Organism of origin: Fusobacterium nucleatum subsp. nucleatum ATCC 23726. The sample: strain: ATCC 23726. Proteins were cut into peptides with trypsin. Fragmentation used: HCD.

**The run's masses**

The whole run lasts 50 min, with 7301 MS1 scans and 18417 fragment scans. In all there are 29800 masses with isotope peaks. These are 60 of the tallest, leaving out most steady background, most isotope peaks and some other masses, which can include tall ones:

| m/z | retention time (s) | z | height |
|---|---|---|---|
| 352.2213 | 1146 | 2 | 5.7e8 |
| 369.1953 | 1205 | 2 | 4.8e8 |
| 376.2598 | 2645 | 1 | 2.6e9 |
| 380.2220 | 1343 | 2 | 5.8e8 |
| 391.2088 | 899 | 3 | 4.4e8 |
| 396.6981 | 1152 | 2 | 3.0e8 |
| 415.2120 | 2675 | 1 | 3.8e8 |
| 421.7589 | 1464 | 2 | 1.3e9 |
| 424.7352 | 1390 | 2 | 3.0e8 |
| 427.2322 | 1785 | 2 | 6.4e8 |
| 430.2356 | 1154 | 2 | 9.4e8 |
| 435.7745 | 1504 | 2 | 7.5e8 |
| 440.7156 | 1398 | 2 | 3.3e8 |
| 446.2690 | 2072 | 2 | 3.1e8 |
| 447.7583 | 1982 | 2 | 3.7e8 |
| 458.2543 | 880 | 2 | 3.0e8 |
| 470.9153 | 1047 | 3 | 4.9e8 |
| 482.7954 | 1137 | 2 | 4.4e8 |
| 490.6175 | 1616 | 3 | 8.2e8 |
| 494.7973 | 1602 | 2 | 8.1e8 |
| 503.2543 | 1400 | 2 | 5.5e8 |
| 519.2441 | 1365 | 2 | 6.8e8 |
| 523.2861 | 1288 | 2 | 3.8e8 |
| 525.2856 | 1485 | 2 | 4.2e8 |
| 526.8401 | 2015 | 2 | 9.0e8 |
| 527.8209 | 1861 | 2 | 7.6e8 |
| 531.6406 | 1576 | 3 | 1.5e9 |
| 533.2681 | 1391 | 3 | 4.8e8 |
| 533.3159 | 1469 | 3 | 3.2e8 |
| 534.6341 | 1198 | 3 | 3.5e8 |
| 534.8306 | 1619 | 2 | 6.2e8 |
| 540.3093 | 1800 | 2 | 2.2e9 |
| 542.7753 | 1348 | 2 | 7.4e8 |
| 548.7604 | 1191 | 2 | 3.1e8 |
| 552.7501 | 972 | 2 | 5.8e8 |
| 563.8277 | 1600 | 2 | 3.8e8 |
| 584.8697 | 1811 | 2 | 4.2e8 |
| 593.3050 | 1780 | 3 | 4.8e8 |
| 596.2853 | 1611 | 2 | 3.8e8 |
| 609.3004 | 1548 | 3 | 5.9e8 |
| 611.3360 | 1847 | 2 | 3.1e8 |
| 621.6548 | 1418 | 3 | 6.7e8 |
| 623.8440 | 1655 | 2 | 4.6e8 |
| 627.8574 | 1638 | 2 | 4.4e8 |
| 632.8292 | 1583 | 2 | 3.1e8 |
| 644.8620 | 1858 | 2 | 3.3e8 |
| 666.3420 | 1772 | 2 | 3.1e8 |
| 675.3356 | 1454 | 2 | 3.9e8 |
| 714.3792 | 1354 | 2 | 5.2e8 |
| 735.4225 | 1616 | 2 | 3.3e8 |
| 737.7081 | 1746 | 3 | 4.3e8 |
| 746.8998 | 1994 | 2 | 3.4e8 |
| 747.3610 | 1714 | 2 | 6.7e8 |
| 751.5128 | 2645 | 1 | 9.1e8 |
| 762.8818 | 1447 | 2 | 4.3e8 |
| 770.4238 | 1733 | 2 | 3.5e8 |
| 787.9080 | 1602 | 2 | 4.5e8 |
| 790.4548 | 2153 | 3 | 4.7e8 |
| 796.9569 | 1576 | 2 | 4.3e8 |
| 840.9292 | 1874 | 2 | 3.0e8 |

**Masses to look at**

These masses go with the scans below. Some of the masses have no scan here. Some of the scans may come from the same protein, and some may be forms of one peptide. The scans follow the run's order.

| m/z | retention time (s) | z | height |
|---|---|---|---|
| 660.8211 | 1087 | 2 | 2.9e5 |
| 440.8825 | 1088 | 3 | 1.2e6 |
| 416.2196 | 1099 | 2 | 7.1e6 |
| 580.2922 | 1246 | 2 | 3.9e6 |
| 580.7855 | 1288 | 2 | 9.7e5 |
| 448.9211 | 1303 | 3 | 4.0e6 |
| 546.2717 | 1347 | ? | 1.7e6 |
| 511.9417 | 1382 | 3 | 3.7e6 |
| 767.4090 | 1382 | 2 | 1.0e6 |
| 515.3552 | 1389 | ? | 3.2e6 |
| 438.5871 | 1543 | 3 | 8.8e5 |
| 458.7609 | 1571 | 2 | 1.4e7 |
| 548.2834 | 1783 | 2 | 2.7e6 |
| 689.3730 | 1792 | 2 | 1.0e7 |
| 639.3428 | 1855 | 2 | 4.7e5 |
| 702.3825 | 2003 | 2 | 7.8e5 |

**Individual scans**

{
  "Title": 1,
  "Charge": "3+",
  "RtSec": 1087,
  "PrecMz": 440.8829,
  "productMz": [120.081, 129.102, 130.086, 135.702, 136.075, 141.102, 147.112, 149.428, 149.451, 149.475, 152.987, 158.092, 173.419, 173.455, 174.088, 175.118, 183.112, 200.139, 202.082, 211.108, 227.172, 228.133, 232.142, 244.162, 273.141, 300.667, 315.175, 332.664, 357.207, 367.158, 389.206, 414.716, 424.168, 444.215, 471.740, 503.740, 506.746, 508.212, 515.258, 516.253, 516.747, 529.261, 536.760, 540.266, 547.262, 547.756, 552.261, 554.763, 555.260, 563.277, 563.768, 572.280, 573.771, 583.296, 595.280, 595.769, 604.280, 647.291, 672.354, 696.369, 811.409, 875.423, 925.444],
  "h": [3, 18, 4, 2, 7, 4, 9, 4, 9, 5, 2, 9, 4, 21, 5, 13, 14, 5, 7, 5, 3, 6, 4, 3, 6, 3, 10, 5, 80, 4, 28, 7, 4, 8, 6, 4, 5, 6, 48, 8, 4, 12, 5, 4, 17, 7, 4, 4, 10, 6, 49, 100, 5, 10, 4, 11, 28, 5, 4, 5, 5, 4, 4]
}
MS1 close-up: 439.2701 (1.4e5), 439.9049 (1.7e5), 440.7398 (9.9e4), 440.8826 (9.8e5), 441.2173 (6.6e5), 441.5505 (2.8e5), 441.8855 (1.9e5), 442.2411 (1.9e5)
Hits:
- INSNDIREM[Oxidation]GR	secure
From: ATPase, AAA family (spoVK, D5RFJ7)
Peak labels: y1 = 175.118; y2 = 232.142; y4 = 508.212; y5^2+ = 332.664; y6^2+ = 389.206; y8^2+ = 503.740; y9^2+ = 547.262; y10^2+ = 604.280; b2 = 228.133; b8^2+ = 471.740; b10^2+ = 573.771; y1-NH3 = 158.092; y5-NH3 = 647.291; y5-CH4SO^2+ = 300.667; y6-CH4SO^2+ = 357.207; y9-CH4SO^2+ = 515.258; y10-CH4SO^2+ = 572.280; y10-H2O^2+ = 595.280; y10-NH3^2+ = 595.769; b2-NH3 = 211.108; b8-NH3 = 925.444; a2 = 200.139

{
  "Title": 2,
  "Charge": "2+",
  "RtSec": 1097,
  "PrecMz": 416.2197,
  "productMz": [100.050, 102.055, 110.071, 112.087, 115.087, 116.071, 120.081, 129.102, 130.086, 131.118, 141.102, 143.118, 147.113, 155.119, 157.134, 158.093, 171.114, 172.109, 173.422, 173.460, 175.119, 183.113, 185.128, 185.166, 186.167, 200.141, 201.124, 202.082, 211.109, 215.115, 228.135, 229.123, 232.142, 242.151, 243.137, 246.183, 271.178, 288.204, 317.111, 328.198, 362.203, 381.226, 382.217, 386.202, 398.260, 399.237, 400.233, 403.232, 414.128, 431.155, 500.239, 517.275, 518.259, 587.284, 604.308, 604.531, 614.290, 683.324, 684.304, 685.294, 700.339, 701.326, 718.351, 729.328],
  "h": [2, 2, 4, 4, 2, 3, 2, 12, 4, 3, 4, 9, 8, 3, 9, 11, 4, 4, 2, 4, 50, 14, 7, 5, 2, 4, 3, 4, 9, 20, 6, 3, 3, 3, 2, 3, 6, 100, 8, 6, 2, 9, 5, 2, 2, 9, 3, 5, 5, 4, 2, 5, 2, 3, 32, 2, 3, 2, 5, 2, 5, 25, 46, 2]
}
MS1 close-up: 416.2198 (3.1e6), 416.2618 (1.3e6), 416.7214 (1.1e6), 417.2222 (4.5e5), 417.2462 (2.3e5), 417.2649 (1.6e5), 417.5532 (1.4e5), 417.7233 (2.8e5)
Hits:
- INSNDIR	secure
From: ATPase, AAA family (spoVK, D5RFJ7)
Peak labels: y1 = 175.119; y2 = 288.204; y3 = 403.232; y4 = 517.275; y5 = 604.308; y6 = 718.351; b2 = 228.135; y1-NH3 = 158.093; y2-NH3 = 271.178; y3-NH3 = 386.202; y5-NH3 = 587.284; y6-H2O = 700.339; y6-NH3 = 701.326; b2-NH3 = 211.109; a2 = 200.141; int NS = 202.082; int SND = 317.111; int NSND = 431.155; imm R-NH3 = 112.087

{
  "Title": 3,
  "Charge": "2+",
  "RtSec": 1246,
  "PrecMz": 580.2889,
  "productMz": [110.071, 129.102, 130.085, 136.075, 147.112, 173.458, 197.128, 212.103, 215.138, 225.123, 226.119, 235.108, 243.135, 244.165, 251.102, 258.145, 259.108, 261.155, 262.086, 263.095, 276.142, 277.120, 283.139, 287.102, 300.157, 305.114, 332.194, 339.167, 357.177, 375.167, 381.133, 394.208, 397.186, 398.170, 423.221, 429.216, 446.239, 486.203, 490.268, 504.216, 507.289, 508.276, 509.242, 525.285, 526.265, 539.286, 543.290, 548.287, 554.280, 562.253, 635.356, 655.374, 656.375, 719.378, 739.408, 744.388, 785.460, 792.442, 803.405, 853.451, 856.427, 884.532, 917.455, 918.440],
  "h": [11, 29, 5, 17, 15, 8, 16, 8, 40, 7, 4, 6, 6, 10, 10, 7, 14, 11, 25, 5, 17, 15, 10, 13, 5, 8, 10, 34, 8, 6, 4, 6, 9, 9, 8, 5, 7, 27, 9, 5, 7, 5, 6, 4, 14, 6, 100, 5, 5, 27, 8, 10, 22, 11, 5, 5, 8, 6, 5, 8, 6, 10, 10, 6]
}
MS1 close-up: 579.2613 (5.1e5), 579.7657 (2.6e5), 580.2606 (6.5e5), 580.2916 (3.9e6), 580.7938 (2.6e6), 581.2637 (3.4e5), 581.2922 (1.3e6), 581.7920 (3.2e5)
Hits:
- EINM[Oxidation]IPNANK	probable
From: ATPase, AAA family (spoVK, D5RFJ7)
Peak labels: y1 = 147.112; y2 = 261.155; y3 = 332.194; y4 = 446.239; y5 = 543.290; y6 = 656.375; y7 = 803.405; y8 = 917.455; b2 = 243.135; b3 = 357.177; b4 = 504.216; y1-H2O = 129.102; y1-NH3 = 130.085; y4-NH3 = 429.216; y5-NH3 = 526.265; y7-CH4SO = 739.408; y8-CH4SO = 853.451; b2-H2O = 225.123; b3-H2O = 339.167; b4-H2O = 486.203; a2 = 215.138; int PN = 212.103; int NM[Oxidation] = 262.086; int PNA = 283.139; int INM[Oxidation] = 375.167; int PNAN = 397.186

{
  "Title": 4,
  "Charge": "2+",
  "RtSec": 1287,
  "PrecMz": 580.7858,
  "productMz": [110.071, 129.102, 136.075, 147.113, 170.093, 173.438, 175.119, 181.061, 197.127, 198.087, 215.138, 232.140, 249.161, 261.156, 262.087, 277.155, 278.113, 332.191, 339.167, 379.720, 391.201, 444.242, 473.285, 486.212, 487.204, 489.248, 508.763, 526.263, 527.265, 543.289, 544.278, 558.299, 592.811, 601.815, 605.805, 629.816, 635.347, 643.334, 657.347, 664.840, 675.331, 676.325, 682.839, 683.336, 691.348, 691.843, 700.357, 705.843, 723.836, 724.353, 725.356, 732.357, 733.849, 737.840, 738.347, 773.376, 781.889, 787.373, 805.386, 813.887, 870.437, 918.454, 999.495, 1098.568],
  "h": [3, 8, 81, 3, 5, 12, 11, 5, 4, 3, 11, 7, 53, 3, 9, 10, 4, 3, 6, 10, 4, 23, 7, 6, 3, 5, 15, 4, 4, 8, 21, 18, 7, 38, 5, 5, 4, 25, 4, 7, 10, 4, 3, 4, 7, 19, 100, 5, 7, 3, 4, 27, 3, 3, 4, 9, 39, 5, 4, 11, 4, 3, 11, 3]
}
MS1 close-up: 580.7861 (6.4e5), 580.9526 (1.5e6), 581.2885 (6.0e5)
Against scan 3, the neutral mass is about 0.99 Da heavier. Shared peaks include scan 3's y1, y2 and y3. Moved by the same mass: scan 3's y5 to 544.278.
Hits:
- EINM[Oxidation]IPN[Deamidated]ANK	uncertain
From: ATPase, AAA family (spoVK, D5RFJ7), if the peptide is right
Peak labels: y1 = 147.113; y2 = 261.156; y3 = 332.191; y5 = 544.278; y6 = 657.347; y1-H2O = 129.102; y7-NH3 = 787.373; b3-H2O = 339.167; a2 = 215.138

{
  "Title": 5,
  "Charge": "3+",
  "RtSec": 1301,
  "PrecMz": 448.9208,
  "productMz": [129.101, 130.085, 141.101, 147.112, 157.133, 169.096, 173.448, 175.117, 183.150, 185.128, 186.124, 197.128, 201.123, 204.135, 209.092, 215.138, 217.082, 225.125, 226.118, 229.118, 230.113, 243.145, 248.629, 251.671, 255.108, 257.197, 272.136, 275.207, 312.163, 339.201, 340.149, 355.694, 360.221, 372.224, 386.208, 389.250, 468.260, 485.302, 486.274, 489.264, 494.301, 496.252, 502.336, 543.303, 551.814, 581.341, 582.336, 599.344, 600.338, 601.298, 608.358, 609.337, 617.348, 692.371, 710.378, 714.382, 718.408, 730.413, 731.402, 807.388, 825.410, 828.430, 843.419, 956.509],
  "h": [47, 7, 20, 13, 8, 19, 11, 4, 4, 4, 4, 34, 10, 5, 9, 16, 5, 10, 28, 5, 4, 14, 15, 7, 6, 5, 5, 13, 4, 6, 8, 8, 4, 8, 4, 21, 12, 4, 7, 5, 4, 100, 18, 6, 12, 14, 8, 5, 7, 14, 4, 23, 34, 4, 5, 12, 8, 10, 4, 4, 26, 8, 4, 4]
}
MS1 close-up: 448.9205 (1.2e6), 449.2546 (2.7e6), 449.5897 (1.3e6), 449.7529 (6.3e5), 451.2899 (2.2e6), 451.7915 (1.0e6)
Hits:
- ELDRLTDLNKK	secure
From: ATPase, AAA family (spoVK, D5RFJ7)
Peak labels: y1 = 147.112; y2 = 275.207; y3 = 389.250; y4 = 502.336; y4^2+ = 251.671; y6 = 718.408; y8^2+ = 494.301; y9^2+ = 551.814; y10^2+ = 608.358; b7 = 843.419; b8 = 956.509; y1-H2O = 129.101; y1-NH3 = 130.085; y2-H2O = 257.197; y3-NH3 = 372.224; y5-NH3 = 600.338; y9-NH3^2+ = 543.303; b2-H2O = 225.125; b3-H2O = 340.149; b4-H2O = 496.252; b4-H2O^2+ = 248.629; b5-H2O = 609.337; b6-H2O = 710.378; b6-H2O^2+ = 355.694; b7-H2O = 825.410; a2 = 215.138; int LD-CO = 201.123; int TD = 217.082; int LD = 229.118; int NK = 243.145; int DR = 272.136

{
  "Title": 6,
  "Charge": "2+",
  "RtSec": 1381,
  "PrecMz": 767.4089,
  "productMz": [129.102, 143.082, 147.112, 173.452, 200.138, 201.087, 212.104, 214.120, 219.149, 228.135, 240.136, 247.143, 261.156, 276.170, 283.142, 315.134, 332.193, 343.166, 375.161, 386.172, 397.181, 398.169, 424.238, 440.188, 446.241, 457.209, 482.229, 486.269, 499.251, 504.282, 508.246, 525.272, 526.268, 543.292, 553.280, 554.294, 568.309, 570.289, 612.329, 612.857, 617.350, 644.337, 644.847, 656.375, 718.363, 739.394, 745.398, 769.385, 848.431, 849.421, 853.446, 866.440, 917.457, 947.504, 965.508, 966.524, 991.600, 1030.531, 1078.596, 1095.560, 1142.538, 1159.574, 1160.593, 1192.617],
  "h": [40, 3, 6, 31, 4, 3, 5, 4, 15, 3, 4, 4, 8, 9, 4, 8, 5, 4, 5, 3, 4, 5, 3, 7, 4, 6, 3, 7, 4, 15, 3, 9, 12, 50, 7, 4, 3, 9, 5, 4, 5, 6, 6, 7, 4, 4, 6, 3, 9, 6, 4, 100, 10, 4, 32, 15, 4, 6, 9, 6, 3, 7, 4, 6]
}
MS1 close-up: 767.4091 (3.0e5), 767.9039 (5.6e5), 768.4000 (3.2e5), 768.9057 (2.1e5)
Against scan 3, this peptide measures about 374.24 Da heavier. The peaks in common include that scan's y1, y2, y3, y4, y5, y6 and y8.
Hits:
- VFKEINM[Oxidation]IPNANK	secure
From: ATPase, AAA family (spoVK, D5RFJ7)
Peak labels: y1 = 147.112; y2 = 261.156; y3 = 332.193; y4 = 446.241; y5 = 543.292; y6 = 656.375; y8 = 917.457; y9 = 1030.531; y10 = 1159.574; y11^2+ = 644.337; b2 = 247.143; b4 = 504.282; y1-H2O = 129.102; y5-NH3 = 526.268; y10-NH3 = 1142.538; b4-H2O = 486.269; a2 = 219.149; int PNA = 283.142; int PNAN = 397.181

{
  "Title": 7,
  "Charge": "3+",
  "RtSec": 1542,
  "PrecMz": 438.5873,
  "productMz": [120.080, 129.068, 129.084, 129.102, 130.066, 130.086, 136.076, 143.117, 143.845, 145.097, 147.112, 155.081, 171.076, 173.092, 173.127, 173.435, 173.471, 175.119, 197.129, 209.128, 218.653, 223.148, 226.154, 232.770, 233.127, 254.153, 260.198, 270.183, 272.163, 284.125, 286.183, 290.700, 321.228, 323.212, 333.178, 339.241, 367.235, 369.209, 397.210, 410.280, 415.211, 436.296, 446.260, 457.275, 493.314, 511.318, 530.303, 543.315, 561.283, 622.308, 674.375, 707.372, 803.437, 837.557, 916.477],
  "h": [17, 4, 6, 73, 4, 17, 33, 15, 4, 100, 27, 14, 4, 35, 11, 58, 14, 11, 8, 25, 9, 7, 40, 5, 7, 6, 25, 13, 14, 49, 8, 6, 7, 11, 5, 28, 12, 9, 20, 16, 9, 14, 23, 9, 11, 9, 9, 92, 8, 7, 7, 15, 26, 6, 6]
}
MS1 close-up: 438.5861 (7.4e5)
Hits:
- TAPKLPYPGELK	probable
From: ATPase, AAA family (spoVK, D5RFJ7)
Peak labels: y1 = 147.112; y2 = 260.198; y4 = 446.260; y5 = 543.315; y5^2+ = 272.163; y7 = 803.437; b2 = 173.092; b5 = 511.318; y1-H2O = 129.102; y1-NH3 = 130.086; b2-H2O = 155.081; b5-H2O = 493.314; a2 = 145.097; int PK = 226.154; int PGE = 284.125; int PKL = 339.241; int PGEL = 397.210; int APKL = 410.280; int PKLP = 436.296; imm Y = 136.076

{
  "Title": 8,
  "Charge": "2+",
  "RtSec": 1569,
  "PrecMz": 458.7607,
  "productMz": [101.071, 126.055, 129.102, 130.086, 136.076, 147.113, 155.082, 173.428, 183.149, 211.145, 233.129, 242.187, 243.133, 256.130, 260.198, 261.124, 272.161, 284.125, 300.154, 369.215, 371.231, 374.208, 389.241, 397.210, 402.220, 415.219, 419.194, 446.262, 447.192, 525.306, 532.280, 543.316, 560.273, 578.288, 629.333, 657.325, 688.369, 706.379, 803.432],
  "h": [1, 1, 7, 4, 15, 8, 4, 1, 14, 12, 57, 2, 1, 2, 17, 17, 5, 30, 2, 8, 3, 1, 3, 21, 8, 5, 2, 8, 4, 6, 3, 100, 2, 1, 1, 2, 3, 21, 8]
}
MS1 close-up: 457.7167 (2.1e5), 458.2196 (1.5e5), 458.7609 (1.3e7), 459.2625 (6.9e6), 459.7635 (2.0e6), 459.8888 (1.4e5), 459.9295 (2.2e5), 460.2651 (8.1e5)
Compared with scan 7, the neutral mass is about 397.23 Da lighter. Recurring here: that scan's y1, y2, y4, y5, y5^2+ and y7.
Hits:
- LPYPGELK	secure
From: ATPase, AAA family (spoVK, D5RFJ7)
Peak labels: y1 = 147.113; y2 = 260.198; y3 = 389.241; y4 = 446.262; y5 = 543.316; y5^2+ = 272.161; y6 = 706.379; y7 = 803.432; y7^2+ = 402.220; b2 = 211.145; b3 = 374.208; b6 = 657.325; y1-H2O = 129.102; y1-NH3 = 130.086; y2-H2O = 242.187; y3-H2O = 371.231; y5-H2O = 525.306; y6-H2O = 688.369; a2 = 183.149; a6 = 629.333; int PG = 155.082; int PY-CO = 233.129; int EL = 243.133; int PY = 261.124; int PGE = 284.125; int GEL = 300.154; int PGEL = 397.210; int YPGE = 447.192; imm Y = 136.076

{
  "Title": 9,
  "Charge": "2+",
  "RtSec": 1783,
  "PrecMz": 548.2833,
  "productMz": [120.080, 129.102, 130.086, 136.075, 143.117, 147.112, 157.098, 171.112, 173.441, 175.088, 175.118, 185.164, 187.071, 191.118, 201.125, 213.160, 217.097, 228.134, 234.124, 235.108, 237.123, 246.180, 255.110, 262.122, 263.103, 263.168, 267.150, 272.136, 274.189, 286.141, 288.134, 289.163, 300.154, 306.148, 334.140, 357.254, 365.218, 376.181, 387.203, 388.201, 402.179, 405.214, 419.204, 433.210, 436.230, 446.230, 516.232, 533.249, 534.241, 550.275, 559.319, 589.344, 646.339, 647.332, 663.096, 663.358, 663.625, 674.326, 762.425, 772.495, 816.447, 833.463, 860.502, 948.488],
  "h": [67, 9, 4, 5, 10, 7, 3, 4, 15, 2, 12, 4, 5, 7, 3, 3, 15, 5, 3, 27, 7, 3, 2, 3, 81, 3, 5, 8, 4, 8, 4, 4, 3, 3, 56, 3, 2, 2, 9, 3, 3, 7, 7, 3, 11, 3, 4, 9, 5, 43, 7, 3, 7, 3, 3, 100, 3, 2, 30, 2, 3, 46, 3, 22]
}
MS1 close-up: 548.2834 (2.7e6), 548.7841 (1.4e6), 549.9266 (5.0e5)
Hits:
- FDAVINFNR	secure
From: ATPase, AAA family (spoVK, D5RFJ7)
Peak labels: y1 = 175.118; y2 = 289.163; y3 = 436.230; y4 = 550.275; y5 = 663.358; y6 = 762.425; y7 = 833.463; y8 = 948.488; b2 = 263.103; b3 = 334.140; b4 = 433.210; y2-NH3 = 272.136; y3-NH3 = 419.204; y4-NH3 = 533.249; y5-NH3 = 646.339; y7-NH3 = 816.447; a2 = 235.108; a3 = 306.148; a4 = 405.214; int AV-CO = 143.117; int AV = 171.112; int VI-CO = 185.164; int DA = 187.071; int VI = 213.160; int IN = 228.134; int DAV = 286.141; imm F = 120.080

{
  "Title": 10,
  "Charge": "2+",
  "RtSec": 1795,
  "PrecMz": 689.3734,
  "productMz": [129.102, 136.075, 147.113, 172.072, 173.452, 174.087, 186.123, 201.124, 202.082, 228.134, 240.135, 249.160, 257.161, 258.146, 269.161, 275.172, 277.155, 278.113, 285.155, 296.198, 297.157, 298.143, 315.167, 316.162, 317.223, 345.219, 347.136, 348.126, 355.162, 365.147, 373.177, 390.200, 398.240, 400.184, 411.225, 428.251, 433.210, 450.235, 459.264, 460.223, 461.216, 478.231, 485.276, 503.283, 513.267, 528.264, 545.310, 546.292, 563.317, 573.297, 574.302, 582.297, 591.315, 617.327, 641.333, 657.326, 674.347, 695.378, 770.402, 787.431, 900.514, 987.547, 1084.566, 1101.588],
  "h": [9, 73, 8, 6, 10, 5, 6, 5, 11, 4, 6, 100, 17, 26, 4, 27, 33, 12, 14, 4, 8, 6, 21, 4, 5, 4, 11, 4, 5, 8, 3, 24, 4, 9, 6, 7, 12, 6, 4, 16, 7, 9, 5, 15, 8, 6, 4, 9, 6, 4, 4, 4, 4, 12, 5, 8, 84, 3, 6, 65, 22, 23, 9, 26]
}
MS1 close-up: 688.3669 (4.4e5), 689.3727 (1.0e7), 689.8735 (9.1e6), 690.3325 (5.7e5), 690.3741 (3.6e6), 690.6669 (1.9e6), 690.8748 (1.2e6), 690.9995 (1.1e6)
Hits:
- LYNSLIGNLDQK	secure
From: ATPase, AAA family (spoVK, D5RFJ7)
Peak labels: y1 = 147.113; y2 = 275.172; y3 = 390.200; y4 = 503.283; y5 = 617.327; y6 = 674.347; y7 = 787.431; y8 = 900.514; y9 = 987.547; y10 = 1101.588; b2 = 277.155; b4 = 478.231; b5 = 591.315; y1-H2O = 129.102; y2-H2O = 257.161; y2-NH3 = 258.146; y4-H2O = 485.276; y6-NH3 = 657.326; y7-NH3 = 770.402; y10-NH3 = 1084.566; b4-H2O = 460.223; b5-H2O = 573.297; a2 = 249.160; a4 = 450.235; a5 = 563.317; int GN = 172.072; int NS-CO = 174.087; int SL = 201.124; int NS = 202.082; int NL = 228.134; int YN = 278.113; int IGN = 285.155; int NSL-H2O = 297.157; int NSL = 315.167; int YNS-H2O = 347.136; int YNS = 365.147; int LIGN = 398.240; int GNLD = 400.184; int NSLI = 428.251; imm Y = 136.075

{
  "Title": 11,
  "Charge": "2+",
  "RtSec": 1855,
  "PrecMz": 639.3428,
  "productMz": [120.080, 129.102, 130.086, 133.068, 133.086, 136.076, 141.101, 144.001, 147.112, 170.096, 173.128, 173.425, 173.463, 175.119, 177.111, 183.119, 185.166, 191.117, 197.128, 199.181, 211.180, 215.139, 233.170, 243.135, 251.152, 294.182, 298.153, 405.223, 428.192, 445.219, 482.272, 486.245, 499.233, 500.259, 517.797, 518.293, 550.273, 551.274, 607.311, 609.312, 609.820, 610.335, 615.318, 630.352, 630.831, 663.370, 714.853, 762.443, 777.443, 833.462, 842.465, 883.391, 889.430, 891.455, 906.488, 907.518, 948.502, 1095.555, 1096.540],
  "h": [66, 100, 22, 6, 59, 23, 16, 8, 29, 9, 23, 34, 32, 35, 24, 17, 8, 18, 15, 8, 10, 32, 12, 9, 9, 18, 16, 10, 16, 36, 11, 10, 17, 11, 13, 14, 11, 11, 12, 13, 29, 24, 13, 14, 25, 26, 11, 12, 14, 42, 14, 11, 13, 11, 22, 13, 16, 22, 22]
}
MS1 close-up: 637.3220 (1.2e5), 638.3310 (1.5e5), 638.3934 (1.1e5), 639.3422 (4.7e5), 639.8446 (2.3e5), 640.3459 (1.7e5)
Relative to scan 9, this peptide measures about 182.12 Da heavier. Recurring here: that scan's y1, y4, y5, y7 and y8. Shifted by that mass: scan 9's b2 to 445.219 (b3 here), b4 to 615.318 (b5 here).
Hits:
- [Delta:H(2)C(2)]-RFDAVINFNR	probable
From: ATPase, AAA family (spoVK, D5RFJ7)
Peak labels: y1 = 175.119; y4 = 550.273; y5 = 663.370; y7 = 833.462; y8 = 948.502; y9 = 1095.555; b3 = 445.219; b5 = 615.318; b7 = 842.465; b3-NH3 = 428.192; b4-NH3 = 499.233; p-NH3^2+ = 630.831; imm F = 120.080

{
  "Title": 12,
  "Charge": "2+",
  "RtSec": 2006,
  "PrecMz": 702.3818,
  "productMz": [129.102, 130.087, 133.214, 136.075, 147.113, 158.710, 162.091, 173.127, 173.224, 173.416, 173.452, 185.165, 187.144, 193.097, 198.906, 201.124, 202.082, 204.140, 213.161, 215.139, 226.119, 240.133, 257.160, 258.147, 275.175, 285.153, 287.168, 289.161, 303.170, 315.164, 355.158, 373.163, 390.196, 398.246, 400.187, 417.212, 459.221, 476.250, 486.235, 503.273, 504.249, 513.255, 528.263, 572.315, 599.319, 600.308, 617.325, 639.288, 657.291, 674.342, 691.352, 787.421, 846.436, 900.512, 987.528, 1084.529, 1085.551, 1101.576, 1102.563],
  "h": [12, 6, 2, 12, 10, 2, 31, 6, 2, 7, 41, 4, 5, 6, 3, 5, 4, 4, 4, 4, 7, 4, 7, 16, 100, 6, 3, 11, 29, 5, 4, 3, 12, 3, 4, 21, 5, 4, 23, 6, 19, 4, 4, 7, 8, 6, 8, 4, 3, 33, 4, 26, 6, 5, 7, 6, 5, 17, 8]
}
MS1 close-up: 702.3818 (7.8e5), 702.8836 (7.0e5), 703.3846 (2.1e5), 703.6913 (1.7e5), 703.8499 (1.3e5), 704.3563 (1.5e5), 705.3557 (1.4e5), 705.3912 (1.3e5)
Compared with scan 10, this peptide measures about 26.02 Da heavier. Shared peaks include scan 10's y1, y2, y3, y4, y6, y8, y9 and y10. Shifted by that mass: scan 10's b2 to 303.170, b4 to 504.249, b5 to 617.325.
Hits:
- [Delta:H(2)C(2)]-LYNSLIGNLDQK	probable
From: ATPase, AAA family (spoVK, D5RFJ7)
Peak labels: y1 = 147.113; y2 = 275.175; y3 = 390.196; y4 = 503.273; y6 = 674.342; y8 = 900.512; y9 = 987.528; y10 = 1101.576; b2 = 303.170; b3 = 417.212; b4 = 504.249; b5 = 617.325; b7 = 787.421; y1-H2O = 129.102; y1-NH3 = 130.087; y2-H2O = 257.160; y2-NH3 = 258.147; y3-NH3 = 373.163; b2-H2O = 285.153; b3-NH3 = 400.187; b4-H2O = 486.235; b5-H2O = 599.319; b5-NH3 = 600.308; a4 = 476.250; int SL-CO = 173.127; int SL = 201.124; int NS = 202.082; int NSL = 315.164; imm Y = 136.075

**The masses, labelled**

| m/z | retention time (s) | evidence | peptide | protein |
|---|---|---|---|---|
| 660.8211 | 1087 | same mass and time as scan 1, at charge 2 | INSNDIREM[Oxidation]GR | spoVK |
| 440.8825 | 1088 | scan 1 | INSNDIREM[Oxidation]GR | spoVK |
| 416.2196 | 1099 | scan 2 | INSNDIR | spoVK |
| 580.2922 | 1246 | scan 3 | EINM[Oxidation]IPNANK | spoVK |
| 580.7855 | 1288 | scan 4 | EINM[Oxidation]IPN[Deamidated]ANK (uncertain) | spoVK, if the peptide is right |
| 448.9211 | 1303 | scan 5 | ELDRLTDLNKK | spoVK |
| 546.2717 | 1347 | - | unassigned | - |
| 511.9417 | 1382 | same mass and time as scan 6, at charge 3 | VFKEINM[Oxidation]IPNANK | spoVK |
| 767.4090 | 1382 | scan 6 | VFKEINM[Oxidation]IPNANK | spoVK |
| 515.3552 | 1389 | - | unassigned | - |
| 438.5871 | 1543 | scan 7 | TAPKLPYPGELK | spoVK |
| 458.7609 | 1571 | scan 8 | LPYPGELK | spoVK |
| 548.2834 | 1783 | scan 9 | FDAVINFNR | spoVK |
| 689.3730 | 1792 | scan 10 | LYNSLIGNLDQK | spoVK |
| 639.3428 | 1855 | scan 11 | [Delta:H(2)C(2)]-RFDAVINFNR | spoVK |
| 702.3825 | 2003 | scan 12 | [Delta:H(2)C(2)]-LYNSLIGNLDQK | spoVK |

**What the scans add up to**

- Scans 1, 2, 3, 5, 6, 7, 8, 9, 10, 11 and 12: 10 peptides of ATPase, AAA family (spoVK, D5RFJ7). These scans cover residues 184-196, 212-222, 230-240, 260-269, 306-317 and 339-350 of its 388 residues. Scan 4 may belong here too.